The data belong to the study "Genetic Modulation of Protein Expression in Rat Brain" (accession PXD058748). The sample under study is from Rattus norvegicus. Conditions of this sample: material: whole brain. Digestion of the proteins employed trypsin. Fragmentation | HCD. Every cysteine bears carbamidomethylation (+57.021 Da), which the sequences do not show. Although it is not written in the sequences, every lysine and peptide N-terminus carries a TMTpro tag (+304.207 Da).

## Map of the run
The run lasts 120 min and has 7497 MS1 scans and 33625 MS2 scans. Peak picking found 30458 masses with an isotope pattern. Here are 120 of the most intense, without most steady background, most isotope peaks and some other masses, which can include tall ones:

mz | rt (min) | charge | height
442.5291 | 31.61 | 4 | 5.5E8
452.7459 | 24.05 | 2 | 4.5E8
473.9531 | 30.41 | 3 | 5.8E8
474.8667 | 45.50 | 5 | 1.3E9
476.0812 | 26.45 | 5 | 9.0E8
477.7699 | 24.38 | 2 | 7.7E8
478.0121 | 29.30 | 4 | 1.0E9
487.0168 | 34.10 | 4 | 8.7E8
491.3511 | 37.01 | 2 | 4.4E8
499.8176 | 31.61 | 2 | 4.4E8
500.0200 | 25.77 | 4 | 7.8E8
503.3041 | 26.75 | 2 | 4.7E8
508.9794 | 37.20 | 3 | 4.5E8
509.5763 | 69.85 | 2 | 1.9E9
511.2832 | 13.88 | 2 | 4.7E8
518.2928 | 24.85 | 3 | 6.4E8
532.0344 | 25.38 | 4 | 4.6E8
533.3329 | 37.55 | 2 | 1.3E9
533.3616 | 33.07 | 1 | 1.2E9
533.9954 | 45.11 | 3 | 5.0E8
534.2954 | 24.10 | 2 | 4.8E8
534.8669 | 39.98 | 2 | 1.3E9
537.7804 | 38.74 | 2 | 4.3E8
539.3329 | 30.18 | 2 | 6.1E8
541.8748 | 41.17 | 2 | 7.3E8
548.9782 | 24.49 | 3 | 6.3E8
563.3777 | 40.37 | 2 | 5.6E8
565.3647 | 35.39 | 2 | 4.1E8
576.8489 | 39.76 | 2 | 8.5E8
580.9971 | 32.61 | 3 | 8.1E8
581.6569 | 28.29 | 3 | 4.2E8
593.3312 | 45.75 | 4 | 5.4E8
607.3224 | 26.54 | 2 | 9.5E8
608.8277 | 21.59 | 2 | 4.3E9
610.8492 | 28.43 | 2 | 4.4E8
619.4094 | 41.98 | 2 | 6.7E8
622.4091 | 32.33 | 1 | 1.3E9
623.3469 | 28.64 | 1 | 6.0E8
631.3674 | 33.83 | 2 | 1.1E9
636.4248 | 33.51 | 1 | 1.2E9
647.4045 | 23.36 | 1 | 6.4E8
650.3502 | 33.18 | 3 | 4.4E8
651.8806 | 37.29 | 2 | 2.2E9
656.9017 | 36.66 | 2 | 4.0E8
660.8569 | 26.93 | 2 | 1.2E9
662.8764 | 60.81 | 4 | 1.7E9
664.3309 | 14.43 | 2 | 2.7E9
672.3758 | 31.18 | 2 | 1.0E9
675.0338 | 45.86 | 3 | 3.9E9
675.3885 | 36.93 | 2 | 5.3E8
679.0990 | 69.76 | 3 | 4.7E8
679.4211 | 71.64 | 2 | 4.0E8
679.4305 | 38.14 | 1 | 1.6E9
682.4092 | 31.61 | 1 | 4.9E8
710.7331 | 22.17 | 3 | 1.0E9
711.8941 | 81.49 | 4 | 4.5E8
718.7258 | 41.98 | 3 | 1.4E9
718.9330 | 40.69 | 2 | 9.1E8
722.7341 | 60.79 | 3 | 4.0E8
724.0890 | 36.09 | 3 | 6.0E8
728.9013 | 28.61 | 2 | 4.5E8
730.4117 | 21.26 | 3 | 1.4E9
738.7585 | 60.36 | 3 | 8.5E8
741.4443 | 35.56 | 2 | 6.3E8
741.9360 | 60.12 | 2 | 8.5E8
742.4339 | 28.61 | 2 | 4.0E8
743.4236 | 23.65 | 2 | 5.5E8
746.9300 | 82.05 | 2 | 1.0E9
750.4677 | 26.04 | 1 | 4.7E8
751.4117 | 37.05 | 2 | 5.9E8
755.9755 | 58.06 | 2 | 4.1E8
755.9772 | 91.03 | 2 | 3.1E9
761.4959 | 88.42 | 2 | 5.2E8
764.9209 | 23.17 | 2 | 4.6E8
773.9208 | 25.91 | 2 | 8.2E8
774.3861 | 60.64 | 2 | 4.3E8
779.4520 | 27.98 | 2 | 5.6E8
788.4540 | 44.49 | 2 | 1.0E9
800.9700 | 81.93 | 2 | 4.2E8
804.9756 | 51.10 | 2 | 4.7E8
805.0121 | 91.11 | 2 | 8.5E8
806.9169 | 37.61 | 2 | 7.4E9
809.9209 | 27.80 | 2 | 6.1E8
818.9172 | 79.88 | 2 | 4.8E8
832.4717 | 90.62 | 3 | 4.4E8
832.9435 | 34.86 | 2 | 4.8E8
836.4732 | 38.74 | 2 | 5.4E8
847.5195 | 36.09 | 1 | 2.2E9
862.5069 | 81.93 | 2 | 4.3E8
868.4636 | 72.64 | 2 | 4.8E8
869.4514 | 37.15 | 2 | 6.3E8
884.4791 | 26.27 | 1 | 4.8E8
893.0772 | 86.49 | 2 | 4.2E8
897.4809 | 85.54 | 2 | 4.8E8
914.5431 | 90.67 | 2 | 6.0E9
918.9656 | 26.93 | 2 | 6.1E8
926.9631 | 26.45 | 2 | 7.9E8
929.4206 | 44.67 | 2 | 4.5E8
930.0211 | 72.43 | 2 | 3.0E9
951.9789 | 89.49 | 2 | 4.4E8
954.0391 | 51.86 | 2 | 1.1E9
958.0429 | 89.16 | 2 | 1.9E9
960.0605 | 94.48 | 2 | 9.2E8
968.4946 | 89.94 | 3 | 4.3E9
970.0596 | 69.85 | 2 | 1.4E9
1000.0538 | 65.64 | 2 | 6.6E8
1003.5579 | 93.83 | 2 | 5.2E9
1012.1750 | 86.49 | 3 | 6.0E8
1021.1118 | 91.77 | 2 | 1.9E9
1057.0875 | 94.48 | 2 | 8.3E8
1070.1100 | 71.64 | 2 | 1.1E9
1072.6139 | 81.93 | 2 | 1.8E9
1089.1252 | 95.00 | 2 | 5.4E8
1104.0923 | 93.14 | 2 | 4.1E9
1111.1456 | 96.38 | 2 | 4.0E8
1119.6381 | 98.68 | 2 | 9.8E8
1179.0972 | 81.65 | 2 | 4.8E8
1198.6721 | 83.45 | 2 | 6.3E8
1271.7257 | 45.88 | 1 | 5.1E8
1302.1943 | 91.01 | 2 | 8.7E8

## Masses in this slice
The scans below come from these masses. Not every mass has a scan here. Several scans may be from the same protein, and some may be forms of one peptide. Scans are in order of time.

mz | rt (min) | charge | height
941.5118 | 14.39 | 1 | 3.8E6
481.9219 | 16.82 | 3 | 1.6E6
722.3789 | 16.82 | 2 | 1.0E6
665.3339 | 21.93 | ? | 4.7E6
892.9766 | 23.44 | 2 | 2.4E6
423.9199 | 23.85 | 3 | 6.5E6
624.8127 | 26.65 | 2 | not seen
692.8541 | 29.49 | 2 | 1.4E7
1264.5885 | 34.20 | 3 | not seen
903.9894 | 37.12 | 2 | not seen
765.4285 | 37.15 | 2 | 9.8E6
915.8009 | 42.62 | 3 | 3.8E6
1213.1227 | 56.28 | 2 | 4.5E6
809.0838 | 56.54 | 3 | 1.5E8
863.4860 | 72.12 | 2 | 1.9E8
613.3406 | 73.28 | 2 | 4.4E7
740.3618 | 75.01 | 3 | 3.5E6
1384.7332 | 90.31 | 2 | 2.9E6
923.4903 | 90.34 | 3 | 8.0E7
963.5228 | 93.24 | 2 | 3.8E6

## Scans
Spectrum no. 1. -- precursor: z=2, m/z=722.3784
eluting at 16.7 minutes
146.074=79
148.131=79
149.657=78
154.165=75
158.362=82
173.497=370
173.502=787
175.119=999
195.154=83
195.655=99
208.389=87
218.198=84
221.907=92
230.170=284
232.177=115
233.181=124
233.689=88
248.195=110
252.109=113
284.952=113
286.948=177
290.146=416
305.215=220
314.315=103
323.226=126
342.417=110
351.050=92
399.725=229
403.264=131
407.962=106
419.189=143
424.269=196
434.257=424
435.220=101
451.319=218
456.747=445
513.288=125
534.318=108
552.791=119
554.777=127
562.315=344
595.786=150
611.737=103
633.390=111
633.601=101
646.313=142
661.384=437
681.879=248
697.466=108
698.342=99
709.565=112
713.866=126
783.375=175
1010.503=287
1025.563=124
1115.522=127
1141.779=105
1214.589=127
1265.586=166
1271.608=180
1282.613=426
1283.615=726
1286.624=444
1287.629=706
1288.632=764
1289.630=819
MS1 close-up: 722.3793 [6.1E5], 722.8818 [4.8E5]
Call: EQVHNLEDR
Confidence: 99%
Protein: Golgin subfamily A member 4 (Golga4, Q5U4E6)
Identified fragments: 175.119 [y1] | 290.146 [y2] | 305.215 [tag ion] | 399.725 [b4++] | 419.189 [y3] | 434.257 [b1] | 456.747 [b5++] | 513.288 [b6++] | 534.318 [a2] | 562.315 [b2] | 633.390 [a3] | 646.313 [y5] | 661.384 [b3] | 713.866 [parent-NH3++] | 783.375 [y6] | 1010.503 [y8] | 1025.563 [b6]

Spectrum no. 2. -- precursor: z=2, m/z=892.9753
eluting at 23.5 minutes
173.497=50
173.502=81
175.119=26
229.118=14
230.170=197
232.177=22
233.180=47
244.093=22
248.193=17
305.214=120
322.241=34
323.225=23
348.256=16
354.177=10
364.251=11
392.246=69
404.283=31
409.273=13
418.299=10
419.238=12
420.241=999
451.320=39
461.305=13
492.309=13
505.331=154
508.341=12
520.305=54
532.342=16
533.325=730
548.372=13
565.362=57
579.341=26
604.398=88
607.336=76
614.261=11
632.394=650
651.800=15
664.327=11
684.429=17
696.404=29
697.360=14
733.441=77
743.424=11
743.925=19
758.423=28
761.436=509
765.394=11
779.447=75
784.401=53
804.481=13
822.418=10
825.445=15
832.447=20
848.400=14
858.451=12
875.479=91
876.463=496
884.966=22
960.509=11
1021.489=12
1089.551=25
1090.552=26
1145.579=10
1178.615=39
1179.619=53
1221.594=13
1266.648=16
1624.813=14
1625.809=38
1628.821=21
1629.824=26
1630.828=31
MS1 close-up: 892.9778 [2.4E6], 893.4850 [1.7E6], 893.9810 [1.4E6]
Call: SQSPQQEMGGK
Confidence: 90%
Protein: Golgin subfamily A member 4 (Golga4, Q5U4E6)
Identified fragments: 305.214 [tag ion] | 364.251 [a1] | 392.246 [b1] | 451.320 [y1] | 492.309 [a2] | 508.341 [y2] | 520.305 [b2] | 565.362 [y3] | 579.341 [a3] | 607.336 [b3] | 696.404 [y4] | 697.360 [y10++] | 825.445 [y5] | 832.447 [b5] | 960.509 [b6] | 1089.551 [b7] | 1090.552 [b7 13C] | 1178.615 [y8] | 1179.619 [y8 13C]

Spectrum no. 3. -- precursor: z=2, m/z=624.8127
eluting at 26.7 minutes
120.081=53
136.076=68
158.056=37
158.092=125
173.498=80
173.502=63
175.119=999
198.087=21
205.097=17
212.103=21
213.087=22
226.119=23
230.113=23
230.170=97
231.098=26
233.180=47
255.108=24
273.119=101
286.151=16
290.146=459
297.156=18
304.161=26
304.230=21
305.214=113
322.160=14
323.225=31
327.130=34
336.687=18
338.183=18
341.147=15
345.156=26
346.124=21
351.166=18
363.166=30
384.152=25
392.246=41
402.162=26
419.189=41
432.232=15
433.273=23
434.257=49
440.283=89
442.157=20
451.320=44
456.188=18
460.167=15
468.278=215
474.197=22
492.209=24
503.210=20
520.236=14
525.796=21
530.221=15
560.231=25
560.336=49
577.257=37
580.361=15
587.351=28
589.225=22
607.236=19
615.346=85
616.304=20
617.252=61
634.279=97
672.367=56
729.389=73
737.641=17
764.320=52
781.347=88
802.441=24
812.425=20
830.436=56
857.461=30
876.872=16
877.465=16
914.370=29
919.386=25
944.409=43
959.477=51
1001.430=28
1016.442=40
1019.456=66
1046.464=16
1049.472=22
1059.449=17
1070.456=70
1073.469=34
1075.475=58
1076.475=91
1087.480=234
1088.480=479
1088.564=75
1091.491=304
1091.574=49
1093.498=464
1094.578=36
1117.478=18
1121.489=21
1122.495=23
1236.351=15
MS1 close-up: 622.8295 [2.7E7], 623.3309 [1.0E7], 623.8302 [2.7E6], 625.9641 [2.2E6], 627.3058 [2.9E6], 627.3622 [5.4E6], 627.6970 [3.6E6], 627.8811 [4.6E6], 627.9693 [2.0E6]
Call: YFGGTEDR
Confidence: 99%
Protein: Fascin (Fscn1, P85845)
Identified fragments: 120.081 [imm F] | 136.076 [imm Y] | 158.092 [y1-NH3] | 175.119 [y1] | 205.097 [int(FG)] | 213.087 [int(TE-H2O)] | 231.098 [int(TE)] | 273.119 [y2-NH3] | 290.146 [y2] | 305.214 [tag ion] | 346.124 [int(TED)] | 363.166 [int(FGGT)] | 402.162 [y3-NH3] | 419.189 [y3] | 440.283 [a1] | 468.278 [b1] | 503.210 [y4-NH3] | 520.236 [y4] | 560.231 [y5-NH3] | 577.257 [y5] | 587.351 [a2] | 615.346 [b2] | 616.304 [parent-NH3++] | 617.252 [y6-NH3] | 634.279 [y6] | 672.367 [b3] | 729.389 [b4] | 764.320 [y7-NH3] | 781.347 [y7] | 802.441 [a5] | 812.425 [b5-H2O] | 830.436 [b5] | 959.477 [b6]

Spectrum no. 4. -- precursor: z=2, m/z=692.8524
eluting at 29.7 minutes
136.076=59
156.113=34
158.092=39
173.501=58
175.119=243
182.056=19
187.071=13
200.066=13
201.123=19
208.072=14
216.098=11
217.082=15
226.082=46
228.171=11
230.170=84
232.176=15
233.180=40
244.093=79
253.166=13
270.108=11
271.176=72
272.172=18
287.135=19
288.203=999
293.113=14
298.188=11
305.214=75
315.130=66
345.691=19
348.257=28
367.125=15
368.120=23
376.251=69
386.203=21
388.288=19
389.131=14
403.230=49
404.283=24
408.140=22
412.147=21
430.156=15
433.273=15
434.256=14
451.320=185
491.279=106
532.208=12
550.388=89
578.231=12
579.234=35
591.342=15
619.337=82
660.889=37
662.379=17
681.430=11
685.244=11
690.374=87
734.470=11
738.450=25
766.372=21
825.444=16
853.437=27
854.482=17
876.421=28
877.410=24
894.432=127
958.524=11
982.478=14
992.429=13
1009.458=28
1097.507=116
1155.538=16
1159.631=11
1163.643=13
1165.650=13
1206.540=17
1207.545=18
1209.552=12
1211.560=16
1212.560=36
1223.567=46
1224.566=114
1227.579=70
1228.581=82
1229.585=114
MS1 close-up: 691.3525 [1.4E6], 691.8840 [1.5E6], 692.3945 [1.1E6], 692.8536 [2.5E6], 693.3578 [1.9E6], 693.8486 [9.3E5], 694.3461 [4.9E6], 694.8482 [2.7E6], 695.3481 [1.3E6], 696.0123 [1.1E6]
Call: ADQAYEDIR
Confidence: 99%
Protein: Coronin-6 (Coro6, Q920J3)
Identified fragments: 136.076 [imm Y] | 158.092 [y1-NH3] | 175.119 [y1] | 216.098 [int(DQ-CO)] | 244.093 [int(DQ)] | 271.176 [y2-NH3] | 288.203 [y2] | 293.113 [int(YE)] | 305.214 [tag ion] | 315.130 [int(DQA)] | 348.257 [a1] | 376.251 [b1] | 386.203 [y3-NH3] | 403.230 [y3] | 408.140 [int(YED)] | 491.279 [b2] | 591.342 [a3] | 619.337 [b3] | 662.379 [a4] | 690.374 [b4] | 766.372 [y6] | 825.444 [a5] | 853.437 [b5] | 876.421 [y7-H2O] | 877.410 [y7-NH3] | 894.432 [y7] | 982.478 [b6] | 992.429 [y8-NH3] | 1009.458 [y8] | 1097.507 [b7]

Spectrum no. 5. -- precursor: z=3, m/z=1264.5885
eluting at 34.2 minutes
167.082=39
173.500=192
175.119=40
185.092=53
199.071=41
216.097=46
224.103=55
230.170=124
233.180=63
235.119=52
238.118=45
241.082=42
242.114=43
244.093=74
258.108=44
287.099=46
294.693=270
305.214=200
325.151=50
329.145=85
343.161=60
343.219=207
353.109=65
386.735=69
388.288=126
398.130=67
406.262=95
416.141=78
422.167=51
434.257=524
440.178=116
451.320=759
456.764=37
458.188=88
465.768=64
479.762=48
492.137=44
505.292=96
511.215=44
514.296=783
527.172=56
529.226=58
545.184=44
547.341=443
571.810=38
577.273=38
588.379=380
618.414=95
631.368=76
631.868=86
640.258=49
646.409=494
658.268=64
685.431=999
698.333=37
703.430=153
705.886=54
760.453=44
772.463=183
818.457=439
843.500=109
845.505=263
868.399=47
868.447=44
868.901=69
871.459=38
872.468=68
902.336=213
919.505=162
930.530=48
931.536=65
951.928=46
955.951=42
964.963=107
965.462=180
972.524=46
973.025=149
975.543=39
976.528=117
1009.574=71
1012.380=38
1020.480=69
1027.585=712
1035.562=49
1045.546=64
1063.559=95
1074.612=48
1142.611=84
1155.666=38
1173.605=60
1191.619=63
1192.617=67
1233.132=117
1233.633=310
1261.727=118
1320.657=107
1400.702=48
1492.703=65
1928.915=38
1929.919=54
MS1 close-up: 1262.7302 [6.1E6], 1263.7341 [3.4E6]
Call: ELVGDTGSQEGDNEQPSGSEAEEDPSASPHK
Confidence: 99%
Protein: Small integral membrane protein 13 (Smim13, D3ZR35)
Identified fragments: 167.082 [int(PS-H2O)] | 185.092 [int(PS)] | 216.097 [int(SQ)] | 224.103 [int(PSG-H2O)] | 235.119 [int(PH)] | 242.114 [int(PSG)] | 244.093 [int(NE)] | 258.108 [int(QE)] | 287.099 [int(GDN)] | 294.693 [y2++] | 305.214 [tag ion] | 329.145 [int(PSGS)] | 343.161 [int(PSAS)] | 343.219 [y3++] | 386.735 [y4++] | 406.262 [a1] | 416.141 [int(EGDN)] | 434.257 [b1] | 451.320 [y1] | 456.764 [y6-H2O++] | 458.188 [int(PSGSE)] | 465.768 [y6++] | 505.292 [y7-H2O++] | 514.296 [y7++] | 529.226 [int(PSGSEA)] | 547.341 [b2] | 571.810 [y8++] | 577.273 [int(PSASPH)] | 588.379 [y2] | 618.414 [a3] | 646.409 [b3] | 685.431 [y3] | 703.430 [b4] | 772.463 [y4] | 818.457 [b5] | 843.500 [y5] | 919.505 [b6] | 930.530 [y6] | 955.951 [y16-H2O++] | 964.963 [y16++] | 965.462 [y16++ 13C] | 976.528 [b7] | 1009.574 [y7-H2O] | 1020.480 [y17-NH3++] | 1027.585 [y7] | 1035.562 [a8] | 1045.546 [b8-H2O] | 1063.559 [b8] | 1142.611 [y8] | 1173.605 [b9-H2O] | 1191.619 [b9] | 1192.617 [b9 13C] | 1320.657 [b10] | 1400.702 [y10] | 1492.703 [b12] | 1928.915 [y16] | 1929.919 [y16 13C]

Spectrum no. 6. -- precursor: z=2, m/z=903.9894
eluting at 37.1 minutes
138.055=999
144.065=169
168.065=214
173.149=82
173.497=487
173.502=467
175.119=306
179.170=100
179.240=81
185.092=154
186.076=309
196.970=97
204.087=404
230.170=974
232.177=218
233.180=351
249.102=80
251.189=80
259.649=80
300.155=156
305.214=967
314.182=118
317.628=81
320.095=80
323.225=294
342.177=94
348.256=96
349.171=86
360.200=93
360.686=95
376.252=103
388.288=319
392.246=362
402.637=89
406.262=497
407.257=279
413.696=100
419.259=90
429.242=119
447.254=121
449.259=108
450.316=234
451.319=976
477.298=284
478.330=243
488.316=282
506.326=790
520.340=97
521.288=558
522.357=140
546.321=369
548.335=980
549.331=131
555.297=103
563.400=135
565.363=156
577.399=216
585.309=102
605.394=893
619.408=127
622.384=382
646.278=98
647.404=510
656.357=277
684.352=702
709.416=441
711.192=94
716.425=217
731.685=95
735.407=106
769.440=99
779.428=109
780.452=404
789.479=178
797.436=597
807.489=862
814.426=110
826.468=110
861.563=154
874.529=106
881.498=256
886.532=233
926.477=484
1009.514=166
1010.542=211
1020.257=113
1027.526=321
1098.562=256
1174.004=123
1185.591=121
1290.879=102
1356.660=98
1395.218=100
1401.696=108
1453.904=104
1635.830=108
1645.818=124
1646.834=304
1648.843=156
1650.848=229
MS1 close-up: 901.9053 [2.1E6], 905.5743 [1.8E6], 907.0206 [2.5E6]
Call: SEYIETASGNK
Confidence: 99%
Protein: Dynactin subunit 5 (Dctn5, A0A8I6A5Z1)
Identified fragments: 305.214 [tag ion] | 392.246 [b1] | 451.319 [y1] | 521.288 [b2] | 548.335 [y2-NH3] | 565.363 [y2] | 622.384 [y3] | 656.357 [a3] | 684.352 [b3] | 709.416 [y4] | 769.440 [a4] | 779.428 [b4-H2O] | 780.452 [y5] | 797.436 [b4] | 881.498 [y6] | 926.477 [b5] | 1009.514 [b6-H2O] | 1010.542 [y7] | 1027.526 [b6] | 1098.562 [b7] | 1185.591 [b8] | 1356.660 [b10]

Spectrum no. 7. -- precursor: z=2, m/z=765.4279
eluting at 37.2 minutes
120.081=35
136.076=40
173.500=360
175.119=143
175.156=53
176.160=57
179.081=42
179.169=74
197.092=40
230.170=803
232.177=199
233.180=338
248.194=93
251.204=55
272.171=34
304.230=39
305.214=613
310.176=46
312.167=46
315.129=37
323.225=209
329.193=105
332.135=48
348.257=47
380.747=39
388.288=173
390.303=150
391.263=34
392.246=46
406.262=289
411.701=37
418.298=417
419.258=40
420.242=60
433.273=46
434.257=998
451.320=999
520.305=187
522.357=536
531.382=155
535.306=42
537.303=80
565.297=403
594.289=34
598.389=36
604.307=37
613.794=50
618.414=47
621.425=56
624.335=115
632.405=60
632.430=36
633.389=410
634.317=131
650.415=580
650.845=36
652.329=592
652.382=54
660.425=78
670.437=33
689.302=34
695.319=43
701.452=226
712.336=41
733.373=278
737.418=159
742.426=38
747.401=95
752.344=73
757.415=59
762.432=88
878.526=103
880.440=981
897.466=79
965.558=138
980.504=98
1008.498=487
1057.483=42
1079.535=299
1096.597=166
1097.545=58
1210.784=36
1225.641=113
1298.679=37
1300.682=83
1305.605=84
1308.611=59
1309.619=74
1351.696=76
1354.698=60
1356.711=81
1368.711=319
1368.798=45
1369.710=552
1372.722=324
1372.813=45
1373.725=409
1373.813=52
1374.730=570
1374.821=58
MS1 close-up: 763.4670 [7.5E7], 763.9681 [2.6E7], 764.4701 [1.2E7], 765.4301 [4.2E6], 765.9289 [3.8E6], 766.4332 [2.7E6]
Call: EMSIDQAK
Confidence: 95%
Protein: Solute carrier family 12 member 2 (Slc12a2, E9PTX9)
Identified fragments: 305.214 [tag ion] | 315.129 [int(DQA)] | 406.262 [a1] | 434.257 [b1] | 451.320 [y1] | 522.357 [y2] | 537.303 [a2] | 565.297 [b2] | 624.335 [a3] | 632.405 [y3-H2O] | 633.389 [y3-NH3] | 634.317 [b3-H2O] | 650.415 [y3] | 652.329 [b3] | 747.401 [b4-H2O] | 878.526 [y5] | 880.440 [b5] | 965.558 [y6] | 980.504 [a6] | 1008.498 [b6] | 1079.535 [b7] | 1096.597 [y7]

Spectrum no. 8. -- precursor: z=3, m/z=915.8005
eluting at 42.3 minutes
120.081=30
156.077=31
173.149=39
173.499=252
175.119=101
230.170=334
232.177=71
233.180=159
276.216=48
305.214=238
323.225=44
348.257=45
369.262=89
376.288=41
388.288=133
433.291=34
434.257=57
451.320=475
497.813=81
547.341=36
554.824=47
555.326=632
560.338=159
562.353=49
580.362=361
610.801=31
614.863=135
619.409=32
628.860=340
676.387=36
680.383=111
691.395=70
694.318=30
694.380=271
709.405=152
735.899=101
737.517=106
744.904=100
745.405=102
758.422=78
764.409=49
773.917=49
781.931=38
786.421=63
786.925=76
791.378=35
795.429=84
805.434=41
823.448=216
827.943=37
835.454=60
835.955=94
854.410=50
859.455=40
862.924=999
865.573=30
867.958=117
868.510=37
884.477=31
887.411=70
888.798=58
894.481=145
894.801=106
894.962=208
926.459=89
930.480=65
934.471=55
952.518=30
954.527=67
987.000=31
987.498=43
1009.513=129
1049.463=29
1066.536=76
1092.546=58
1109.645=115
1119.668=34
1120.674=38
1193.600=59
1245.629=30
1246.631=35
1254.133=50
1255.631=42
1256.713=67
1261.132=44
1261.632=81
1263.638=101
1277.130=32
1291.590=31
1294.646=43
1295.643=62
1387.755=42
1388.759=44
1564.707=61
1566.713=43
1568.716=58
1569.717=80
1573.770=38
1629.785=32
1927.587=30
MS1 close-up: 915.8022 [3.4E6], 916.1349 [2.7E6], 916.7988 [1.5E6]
Call: KQEDFMTTM[+15.9949]DANEEK
Confidence: 99%
Protein: Spectrin beta chain (Sptbn1, A6JQC5)
Identified fragments: 120.081 [imm F] | 305.214 [tag ion] | 369.262 [b1++] | 433.291 [b2++] | 451.320 [y1] | 497.813 [b3++] | 555.326 [b4++] | 562.353 [y2-H2O] | 580.362 [y2] | 628.860 [b5++] | 691.395 [y3-H2O] | 694.380 [b6++] | 709.405 [y3] | 735.899 [b7-H2O++] | 737.517 [b1] | 744.904 [b7++] | 745.405 [b7++ 13C] | 786.421 [b8-H2O++] | 786.925 [b8-H2O++ 13C] | 795.429 [b8++] | 805.434 [y4-H2O] | 823.448 [y4] | 865.573 [b2] | 894.481 [y5] | 926.459 [b10++] | 1009.513 [y6] | 1092.546 [y7-CH4SO] | 1109.645 [b4] | 1193.600 [y8-CH4SO] | 1256.713 [b5] | 1294.646 [y9-CH4SO] | 1295.643 [y9-CH4SO 13C] | 1387.755 [b6] | 1388.759 [b6 13C]

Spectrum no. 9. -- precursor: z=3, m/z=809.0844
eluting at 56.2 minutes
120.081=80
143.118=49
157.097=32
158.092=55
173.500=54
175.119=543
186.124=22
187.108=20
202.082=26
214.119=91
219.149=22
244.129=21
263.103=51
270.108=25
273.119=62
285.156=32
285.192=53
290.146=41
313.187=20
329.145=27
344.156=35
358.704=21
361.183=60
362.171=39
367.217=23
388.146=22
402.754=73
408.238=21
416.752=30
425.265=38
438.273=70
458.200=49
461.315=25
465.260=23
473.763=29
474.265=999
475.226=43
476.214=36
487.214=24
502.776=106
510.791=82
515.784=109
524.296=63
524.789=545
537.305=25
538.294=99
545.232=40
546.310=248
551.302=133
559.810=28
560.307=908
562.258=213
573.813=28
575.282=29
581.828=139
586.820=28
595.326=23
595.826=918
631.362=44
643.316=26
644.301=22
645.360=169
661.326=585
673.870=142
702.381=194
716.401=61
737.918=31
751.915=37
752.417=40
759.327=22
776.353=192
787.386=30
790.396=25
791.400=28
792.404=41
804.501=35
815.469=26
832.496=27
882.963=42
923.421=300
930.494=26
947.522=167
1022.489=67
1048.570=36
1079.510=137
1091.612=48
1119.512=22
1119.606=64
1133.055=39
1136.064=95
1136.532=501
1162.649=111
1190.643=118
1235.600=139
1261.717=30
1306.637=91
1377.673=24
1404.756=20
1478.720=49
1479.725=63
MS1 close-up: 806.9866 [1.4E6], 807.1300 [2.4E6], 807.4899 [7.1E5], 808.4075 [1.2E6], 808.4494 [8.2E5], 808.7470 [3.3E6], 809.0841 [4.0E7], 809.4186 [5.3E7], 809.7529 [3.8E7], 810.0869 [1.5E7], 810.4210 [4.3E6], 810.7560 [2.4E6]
Call: RGTGGVDTAAVGGVFDVSNADR
Confidence: 99%
Protein: Creatine kinase B-type (Ckb, P07335)
Identified fragments: 120.081 [imm F] | 157.097 [int(GV)] | 158.092 [y1-NH3] | 175.119 [y1] | 187.108 [int(VS)] | 202.082 [int(SN)] | 214.119 [int(GGV)] | 244.129 [int(TAA)] | 263.103 [int(FD)] | 273.119 [y2-NH3] | 285.156 [int(AVGG)] | 290.146 [y2] | 313.187 [int(VGGV)] | 329.145 [int(GGVD)] | 344.156 [y3-NH3] | 358.704 [b5-NH3++] | 361.183 [y3] | 362.171 [int(VFD)] | 367.217 [b5++] | 388.146 [int(SNAD)] | 408.238 [b6-NH3++] | 416.752 [b6++] | 458.200 [y4-NH3] | 461.315 [b1] | 465.260 [b7-H2O++] | 474.265 [b7++] | 475.226 [y4] | 515.784 [b8-H2O++] | 524.789 [b8++] | 545.232 [y5-NH3] | 551.302 [b9-H2O++] | 560.307 [b9++] | 562.258 [y5] | 586.820 [b10-H2O++] | 595.826 [b10++] | 643.316 [y6-H2O] | 644.301 [y6-NH3] | 645.360 [b11++] | 661.326 [y6] | 673.870 [b12++] | 702.381 [b13++] | 716.401 [b5-NH3] | 751.915 [b14++] | 752.417 [b14++ 13C] | 759.327 [y7-NH3] | 776.353 [y7] | 804.501 [a6] | 815.469 [b6-NH3] | 832.496 [b6] | 882.963 [b16++] | 923.421 [y8] | 930.494 [b7-NH3] | 947.522 [b7] | 1022.489 [y9] | 1048.570 [b8] | 1079.510 [y10] | 1091.612 [a9] | 1119.512 [y11-NH3] | 1119.606 [b9] | 1136.532 [y11] | 1162.649 [a10] | 1190.643 [b10] | 1235.600 [y12] | 1306.637 [y13] | 1377.673 [y14] | 1478.720 [y15] | 1479.725 [y15 13C]

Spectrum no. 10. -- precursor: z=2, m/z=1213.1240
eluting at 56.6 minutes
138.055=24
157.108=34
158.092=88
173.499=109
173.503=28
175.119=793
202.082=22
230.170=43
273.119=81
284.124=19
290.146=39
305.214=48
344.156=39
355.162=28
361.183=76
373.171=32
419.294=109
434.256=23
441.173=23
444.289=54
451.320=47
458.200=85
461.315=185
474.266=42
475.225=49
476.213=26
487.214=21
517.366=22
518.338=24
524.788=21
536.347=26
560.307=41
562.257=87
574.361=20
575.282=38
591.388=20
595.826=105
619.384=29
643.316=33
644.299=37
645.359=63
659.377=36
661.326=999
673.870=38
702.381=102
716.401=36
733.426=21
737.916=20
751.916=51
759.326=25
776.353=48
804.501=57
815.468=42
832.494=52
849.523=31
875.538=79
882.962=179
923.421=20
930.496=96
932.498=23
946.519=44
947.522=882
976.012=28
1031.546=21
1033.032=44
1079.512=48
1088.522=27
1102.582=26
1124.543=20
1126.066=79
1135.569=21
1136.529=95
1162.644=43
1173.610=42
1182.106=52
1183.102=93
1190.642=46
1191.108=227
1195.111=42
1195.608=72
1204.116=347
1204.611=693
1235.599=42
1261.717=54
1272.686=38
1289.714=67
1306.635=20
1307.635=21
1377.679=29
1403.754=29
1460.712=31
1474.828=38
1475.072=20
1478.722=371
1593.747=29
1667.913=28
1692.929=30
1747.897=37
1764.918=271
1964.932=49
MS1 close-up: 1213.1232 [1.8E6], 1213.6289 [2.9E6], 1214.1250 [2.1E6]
Same neutral mass as scan 9, in a different charge state and at about the same time. The peaks in common include scan 9's y7, y8, y10, y11, y12, y13, y14 and y15.
Call: RGTGGVDTAAVGGVFDVSNADR
Confidence: 99%
Protein: Creatine kinase B-type (Ckb, P07335)
Identified fragments: 157.108 [y1-H2O] | 158.092 [y1-NH3] | 175.119 [y1] | 202.082 [int(SN)] | 273.119 [y2-NH3] | 290.146 [y2] | 305.214 [tag ion] | 344.156 [y3-NH3] | 361.183 [y3] | 373.171 [int(GVDT)] | 458.200 [y4-NH3] | 461.315 [b1] | 475.225 [y4] | 518.338 [b2] | 562.257 [y5] | 591.388 [a3] | 619.384 [b3] | 643.316 [y6-H2O] | 644.299 [y6-NH3] | 645.359 [b11++] | 659.377 [b4-NH3] | 661.326 [y6] | 673.870 [b12++] | 702.381 [b13++] | 716.401 [b5-NH3] | 733.426 [b5] | 751.916 [b14++] | 759.326 [y7-NH3] | 776.353 [y7] | 804.501 [a6] | 815.468 [b6-NH3] | 832.494 [b6] | 882.962 [b16++] | 923.421 [y8] | 930.496 [b7-NH3] | 932.498 [b17++] | 947.522 [b7] | 976.012 [b18++] | 1031.546 [b8-NH3] | 1033.032 [b19++] | 1079.512 [y10] | 1102.582 [b9-NH3] | 1126.066 [b21++] | 1136.529 [y11] | 1162.644 [a10] | 1173.610 [b10-NH3] | 1190.642 [b10] | 1204.116 [parent-H2O++] | 1204.611 [parent-NH3++] | 1235.599 [y12] | 1261.717 [a11] | 1272.686 [b11-NH3] | 1289.714 [b11] | 1306.635 [y13] | 1307.635 [y13 13C] | 1377.679 [y14] | 1403.754 [b13] | 1460.712 [y15-H2O] | 1478.722 [y15] | 1593.747 [y16] | 1747.897 [b16-NH3] | 1764.918 [b16] | 1964.932 [y21]

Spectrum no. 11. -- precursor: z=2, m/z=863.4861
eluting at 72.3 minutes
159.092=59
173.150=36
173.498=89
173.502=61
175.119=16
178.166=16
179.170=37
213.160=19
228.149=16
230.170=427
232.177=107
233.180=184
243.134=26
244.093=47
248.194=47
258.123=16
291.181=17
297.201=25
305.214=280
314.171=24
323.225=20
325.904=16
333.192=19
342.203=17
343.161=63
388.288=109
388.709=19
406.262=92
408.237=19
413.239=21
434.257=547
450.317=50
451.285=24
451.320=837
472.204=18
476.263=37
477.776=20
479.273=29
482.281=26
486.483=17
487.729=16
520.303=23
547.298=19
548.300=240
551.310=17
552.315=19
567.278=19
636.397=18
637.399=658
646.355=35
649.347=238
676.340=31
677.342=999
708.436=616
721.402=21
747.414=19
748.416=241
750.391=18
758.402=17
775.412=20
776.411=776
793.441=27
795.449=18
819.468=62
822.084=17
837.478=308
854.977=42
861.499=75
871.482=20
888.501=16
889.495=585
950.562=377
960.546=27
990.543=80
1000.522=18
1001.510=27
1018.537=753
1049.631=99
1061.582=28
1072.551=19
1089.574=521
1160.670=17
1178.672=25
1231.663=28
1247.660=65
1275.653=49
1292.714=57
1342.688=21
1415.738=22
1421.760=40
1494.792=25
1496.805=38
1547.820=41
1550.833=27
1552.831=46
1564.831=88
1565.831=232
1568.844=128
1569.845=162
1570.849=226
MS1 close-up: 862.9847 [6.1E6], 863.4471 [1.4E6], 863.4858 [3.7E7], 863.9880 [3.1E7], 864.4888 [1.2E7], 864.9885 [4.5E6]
Call: ENEVLEAWK
Confidence: 99%
Protein: Spectrin beta chain (Sptbn1, A6JQC5)
Identified fragments: 159.092 [imm W] | 213.160 [int(VL)] | 243.134 [int(LE)] | 244.093 [int(NE)] | 258.123 [int(AW)] | 305.214 [tag ion] | 314.171 [int(LEA)] | 342.203 [int(EVL)] | 343.161 [int(NEV)] | 406.262 [a1] | 413.239 [int(VLEA)] | 434.257 [b1] | 451.320 [y1] | 520.303 [a2] | 548.300 [b2] | 637.399 [y2] | 649.347 [a3] | 677.342 [b3] | 708.436 [y3] | 748.416 [a4] | 758.402 [b4-H2O] | 776.411 [b4] | 819.468 [y4-H2O] | 837.478 [y4] | 854.977 [parent-NH3++] | 861.499 [a5] | 871.482 [b5-H2O] | 889.495 [b5] | 950.562 [y5] | 990.543 [a6] | 1000.522 [b6-H2O] | 1001.510 [b6-NH3] | 1018.537 [b6] | 1049.631 [y6] | 1061.582 [a7] | 1072.551 [b7-NH3] | 1089.574 [b7] | 1160.670 [y7-H2O] | 1178.672 [y7] | 1247.660 [a8] | 1275.653 [b8] | 1292.714 [y8]

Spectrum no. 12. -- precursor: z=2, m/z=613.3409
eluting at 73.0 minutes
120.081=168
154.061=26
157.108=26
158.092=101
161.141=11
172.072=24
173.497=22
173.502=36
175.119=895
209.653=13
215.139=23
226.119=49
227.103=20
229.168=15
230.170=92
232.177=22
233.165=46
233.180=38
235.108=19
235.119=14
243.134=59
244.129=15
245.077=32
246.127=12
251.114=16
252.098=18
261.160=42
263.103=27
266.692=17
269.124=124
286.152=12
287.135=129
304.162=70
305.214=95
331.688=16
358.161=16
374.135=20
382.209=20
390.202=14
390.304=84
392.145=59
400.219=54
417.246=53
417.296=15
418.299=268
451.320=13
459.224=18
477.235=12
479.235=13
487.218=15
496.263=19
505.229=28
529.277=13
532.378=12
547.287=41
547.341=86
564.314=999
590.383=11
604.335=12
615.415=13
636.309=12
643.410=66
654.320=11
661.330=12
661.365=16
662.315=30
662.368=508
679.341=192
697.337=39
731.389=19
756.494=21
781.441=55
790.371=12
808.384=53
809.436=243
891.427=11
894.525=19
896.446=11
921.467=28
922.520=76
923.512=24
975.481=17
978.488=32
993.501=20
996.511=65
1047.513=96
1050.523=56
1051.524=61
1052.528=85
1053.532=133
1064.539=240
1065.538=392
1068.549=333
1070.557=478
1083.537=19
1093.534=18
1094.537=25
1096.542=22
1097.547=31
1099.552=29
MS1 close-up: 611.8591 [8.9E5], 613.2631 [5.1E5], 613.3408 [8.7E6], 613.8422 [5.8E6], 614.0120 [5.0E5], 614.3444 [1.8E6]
Call: IEDFLER
Confidence: 99%
Protein: Small ribosomal subunit protein uS4 (Rps9, P29314)
Identified fragments: 120.081 [imm F] | 157.108 [y1-H2O] | 158.092 [y1-NH3] | 175.119 [y1] | 215.139 [int(LE-CO)] | 233.165 [int(FL-CO)] | 235.108 [int(DF-CO)] | 243.134 [int(LE)] | 245.077 [int(ED)] | 261.160 [int(FL)] | 263.103 [int(DF)] | 286.152 [y2-H2O] | 287.135 [y2-NH3] | 304.162 [y2] | 305.214 [tag ion] | 374.135 [int(EDF-H2O)] | 390.202 [int(FLE)] | 390.304 [a1] | 392.145 [int(EDF)] | 400.219 [y3-NH3] | 417.246 [y3] | 418.299 [b1] | 505.229 [int(EDFL)] | 547.287 [y4-NH3] | 547.341 [b2] | 564.314 [y4] | 604.335 [parent-H2O++] | 661.330 [y5-H2O] | 662.315 [y5-NH3] | 662.368 [b3] | 679.341 [y5] | 781.441 [a4] | 790.371 [y6-H2O] | 808.384 [y6] | 809.436 [b4] | 894.525 [a5] | 922.520 [b5]

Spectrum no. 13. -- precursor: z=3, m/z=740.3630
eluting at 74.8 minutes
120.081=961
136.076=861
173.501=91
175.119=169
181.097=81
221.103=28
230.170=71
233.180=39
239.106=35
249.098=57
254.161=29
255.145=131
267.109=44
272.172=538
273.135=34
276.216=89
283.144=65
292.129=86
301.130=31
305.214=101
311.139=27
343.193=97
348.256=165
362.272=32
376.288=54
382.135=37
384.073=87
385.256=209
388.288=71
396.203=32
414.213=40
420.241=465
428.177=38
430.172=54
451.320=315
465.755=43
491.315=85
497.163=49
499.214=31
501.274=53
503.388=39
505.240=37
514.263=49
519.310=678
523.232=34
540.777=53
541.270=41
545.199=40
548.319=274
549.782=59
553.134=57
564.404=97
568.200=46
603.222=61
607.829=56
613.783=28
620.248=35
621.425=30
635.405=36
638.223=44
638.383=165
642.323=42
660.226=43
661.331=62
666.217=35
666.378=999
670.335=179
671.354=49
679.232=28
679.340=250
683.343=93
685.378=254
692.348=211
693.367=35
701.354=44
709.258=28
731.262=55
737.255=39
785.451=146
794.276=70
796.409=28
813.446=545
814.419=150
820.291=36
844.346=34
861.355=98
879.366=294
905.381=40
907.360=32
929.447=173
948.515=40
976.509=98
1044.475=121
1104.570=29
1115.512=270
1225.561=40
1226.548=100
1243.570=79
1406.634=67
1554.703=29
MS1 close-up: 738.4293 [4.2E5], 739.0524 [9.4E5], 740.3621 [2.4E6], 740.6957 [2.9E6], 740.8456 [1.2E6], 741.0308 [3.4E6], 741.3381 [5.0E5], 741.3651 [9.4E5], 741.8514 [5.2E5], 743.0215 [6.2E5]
Call: DVFFYQADDEHYIPR
Confidence: 99%
Protein: Tubulin gamma-1 chain (Tubg1, P83888)
Identified fragments: 120.081 [imm F] | 136.076 [imm Y] | 175.119 [y1] | 249.098 [int(EH-H2O)] | 254.161 [y2-H2O] | 255.145 [y2-NH3] | 267.109 [int(EH)] | 272.172 [y2] | 273.135 [int(HY-CO)] | 283.144 [int(FY-CO)] | 292.129 [int(YQ)] | 301.130 [int(HY)] | 305.214 [tag ion] | 311.139 [int(FY)] | 343.193 [y5++] | 382.135 [int(DEH)] | 385.256 [y3] | 414.213 [int(HYI)] | 420.241 [b1] | 430.172 [int(EHY)] | 491.315 [a2] | 497.163 [int(DDEH)] | 519.310 [b2] | 545.199 [int(DEHY)] | 548.319 [y4] | 638.383 [a3] | 666.378 [b3] | 685.378 [y5] | 785.451 [a4] | 796.409 [y6-H2O] | 813.446 [b4] | 814.419 [y6] | 929.447 [y7] | 948.515 [a5] | 976.509 [b5] | 1044.475 [y8] | 1104.570 [b6] | 1115.512 [y9] | 1225.561 [y10-H2O] | 1226.548 [y10-NH3] | 1243.570 [y10] | 1406.634 [y11]

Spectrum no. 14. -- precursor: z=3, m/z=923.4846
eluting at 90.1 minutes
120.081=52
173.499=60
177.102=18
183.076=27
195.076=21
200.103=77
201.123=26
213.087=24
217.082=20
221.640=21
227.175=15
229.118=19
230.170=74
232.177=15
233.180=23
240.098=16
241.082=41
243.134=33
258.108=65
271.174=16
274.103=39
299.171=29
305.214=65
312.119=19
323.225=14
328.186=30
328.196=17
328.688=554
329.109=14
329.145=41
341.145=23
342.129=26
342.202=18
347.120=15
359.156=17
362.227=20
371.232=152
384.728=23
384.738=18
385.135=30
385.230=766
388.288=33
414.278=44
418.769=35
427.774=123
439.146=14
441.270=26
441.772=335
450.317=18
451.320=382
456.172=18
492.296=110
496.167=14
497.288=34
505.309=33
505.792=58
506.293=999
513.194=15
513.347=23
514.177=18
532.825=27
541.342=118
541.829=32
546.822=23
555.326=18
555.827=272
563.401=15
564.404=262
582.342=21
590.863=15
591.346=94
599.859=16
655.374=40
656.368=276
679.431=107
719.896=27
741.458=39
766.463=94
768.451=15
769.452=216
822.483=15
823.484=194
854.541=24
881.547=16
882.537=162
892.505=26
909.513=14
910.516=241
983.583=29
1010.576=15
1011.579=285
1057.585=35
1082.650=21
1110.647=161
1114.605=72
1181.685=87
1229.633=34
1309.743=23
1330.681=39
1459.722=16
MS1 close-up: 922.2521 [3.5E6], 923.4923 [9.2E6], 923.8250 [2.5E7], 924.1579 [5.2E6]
Call: HVDLLEVAQETDGFSGSDLK
Confidence: 90%
Protein: Glutathione S-transferase P (Atad1, Q7TP35)
Identified fragments: 120.081 [imm F] | 200.103 [int(AQ)] | 201.123 [int(DL-CO)] | 217.082 [int(TD)] | 221.640 [b1++] | 227.175 [int(LL)] | 229.118 [int(DL)] | 240.098 [int(QE-H2O)] | 243.134 [int(LE)] | 258.108 [int(QE)] | 271.174 [b2++] | 274.103 [int(TDG)] | 299.171 [int(VAQ)] | 305.214 [tag ion] | 328.186 [int(VDL)] | 328.688 [b3++] | 329.145 [int(AQE)] | 341.145 [int(QET-H2O)] | 342.202 [int(DLL)] | 347.120 [int(SGSD)] | 359.156 [int(QET)] | 385.230 [b4++] | 414.278 [a1] | 441.270 [int(VDLL)] | 441.772 [b5++] | 451.320 [y1] | 497.288 [b6-H2O++] | 506.293 [b6++] | 513.347 [a2] | 541.342 [b2] | 546.822 [b7-H2O++] | 555.827 [b7++] | 564.404 [y2] | 582.342 [b8-H2O++] | 591.346 [b8++] | 655.374 [b9++] | 656.368 [b3] | 679.431 [y3] | 719.896 [b10++] | 741.458 [a4] | 766.463 [y4] | 769.452 [b4] | 823.484 [y5] | 854.541 [a5] | 882.537 [b5] | 892.505 [y6-H2O] | 910.516 [y6] | 983.583 [a6] | 1011.579 [b6] | 1057.585 [y7] | 1082.650 [a7] | 1110.647 [b7] | 1114.605 [y8] | 1181.685 [b8] | 1229.633 [y9] | 1309.743 [b9] | 1330.681 [y10] | 1459.722 [y11]

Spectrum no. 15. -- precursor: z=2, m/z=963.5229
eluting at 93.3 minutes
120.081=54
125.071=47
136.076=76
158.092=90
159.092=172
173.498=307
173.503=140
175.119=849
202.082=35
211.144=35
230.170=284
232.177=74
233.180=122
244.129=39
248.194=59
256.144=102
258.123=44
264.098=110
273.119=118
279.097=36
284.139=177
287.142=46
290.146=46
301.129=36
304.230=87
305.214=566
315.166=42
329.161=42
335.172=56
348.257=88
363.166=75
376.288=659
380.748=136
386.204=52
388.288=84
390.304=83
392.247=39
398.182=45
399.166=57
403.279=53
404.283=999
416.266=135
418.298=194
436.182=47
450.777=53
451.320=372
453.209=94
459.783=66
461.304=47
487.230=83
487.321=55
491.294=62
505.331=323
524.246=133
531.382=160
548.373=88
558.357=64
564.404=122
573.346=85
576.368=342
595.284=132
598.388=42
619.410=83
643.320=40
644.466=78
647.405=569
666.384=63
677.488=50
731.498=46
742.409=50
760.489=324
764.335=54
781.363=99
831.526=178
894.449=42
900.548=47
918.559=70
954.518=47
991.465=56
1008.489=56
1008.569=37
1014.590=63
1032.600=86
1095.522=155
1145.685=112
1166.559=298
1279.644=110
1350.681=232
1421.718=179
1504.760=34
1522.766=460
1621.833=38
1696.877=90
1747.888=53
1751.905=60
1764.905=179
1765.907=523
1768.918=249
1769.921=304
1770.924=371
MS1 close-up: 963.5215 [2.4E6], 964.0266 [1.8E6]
Call: VTAAIASNIWAAYDR
Confidence: 99%
Protein: Late endosomal/lysosomal adaptor, MAPK and MTOR activator 2 (Lamtor2, A0A1B0GWT7)
Identified fragments: 136.076 [imm Y] | 158.092 [y1-NH3] | 159.092 [imm W] | 175.119 [y1] | 202.082 [int(SN)] | 244.129 [int(TAA)] | 258.123 [int(WA)] | 273.119 [y2-NH3] | 279.097 [int(YD)] | 290.146 [y2] | 305.214 [tag ion] | 315.166 [int(SNI)] | 329.161 [int(WAA)] | 376.288 [a1] | 386.204 [int(IASN)] | 404.283 [b1] | 436.182 [y3-NH3] | 453.209 [y3] | 487.321 [b2-H2O] | 505.331 [b2] | 524.246 [y4] | 548.373 [a3] | 558.357 [b3-H2O] | 576.368 [b3] | 595.284 [y5] | 619.410 [a4] | 647.405 [b4] | 760.489 [b5] | 764.335 [y6-NH3] | 781.363 [y6] | 831.526 [b6] | 894.449 [y7] | 900.548 [b7-H2O] | 918.559 [b7] | 954.518 [parent-H2O++] | 991.465 [y8-NH3] | 1008.489 [y8] | 1014.590 [b8-H2O] | 1032.600 [b8] | 1095.522 [y9] | 1145.685 [b9] | 1166.559 [y10] | 1279.644 [y11] | 1350.681 [y12] | 1421.718 [y13] | 1504.760 [y14-H2O] | 1522.766 [y14]

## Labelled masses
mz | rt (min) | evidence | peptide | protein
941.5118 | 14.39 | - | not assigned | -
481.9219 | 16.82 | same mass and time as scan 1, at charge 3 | EQVHNLEDR | Golga4
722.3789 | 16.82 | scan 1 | EQVHNLEDR | Golga4
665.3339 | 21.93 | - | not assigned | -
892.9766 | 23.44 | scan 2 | SQSPQQEMGGK | Golga4
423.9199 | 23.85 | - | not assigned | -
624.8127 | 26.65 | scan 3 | YFGGTEDR | Fscn1
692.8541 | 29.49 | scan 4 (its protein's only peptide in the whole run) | ADQAYEDIR | Coro6 (rests on one peptide)
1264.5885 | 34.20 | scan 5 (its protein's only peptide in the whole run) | ELVGDTGSQEGDNEQPSGSEAEEDPSASPHK | Smim13 (rests on one peptide)
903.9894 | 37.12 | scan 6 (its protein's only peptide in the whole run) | SEYIETASGNK | Dctn5 (rests on one peptide)
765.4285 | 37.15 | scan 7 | EMSIDQAK | Slc12a2
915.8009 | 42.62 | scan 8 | KQEDFMTTM[+15.9949]DANEEK | Sptbn1
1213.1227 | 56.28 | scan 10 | RGTGGVDTAAVGGVFDVSNADR | Ckb
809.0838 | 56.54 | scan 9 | RGTGGVDTAAVGGVFDVSNADR | Ckb
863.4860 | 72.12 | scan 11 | ENEVLEAWK | Sptbn1
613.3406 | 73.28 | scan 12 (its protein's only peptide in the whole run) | IEDFLER | Rps9 (rests on one peptide)
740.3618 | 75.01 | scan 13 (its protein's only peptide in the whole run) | DVFFYQADDEHYIPR | Tubg1 (rests on one peptide)
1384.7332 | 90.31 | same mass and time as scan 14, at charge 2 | HVDLLEVAQETDGFSGSDLK | Atad1
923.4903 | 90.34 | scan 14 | HVDLLEVAQETDGFSGSDLK | Atad1
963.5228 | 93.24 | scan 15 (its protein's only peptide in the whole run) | VTAAIASNIWAAYDR | Lamtor2 (rests on one peptide)

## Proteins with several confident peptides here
- Scans 1 and 2: 2 peptides of Golgin subfamily A member 4 (Golga4, Q5U4E6). These scans cover residues 1915-1925 and 2162-2170 of its 2259 residues.
- Scans 8 and 11: 2 peptides of Spectrin beta chain (Sptbn1, A6JQC5). These scans cover residues 1210-1224 and 1886-1894 of its 2363 residues.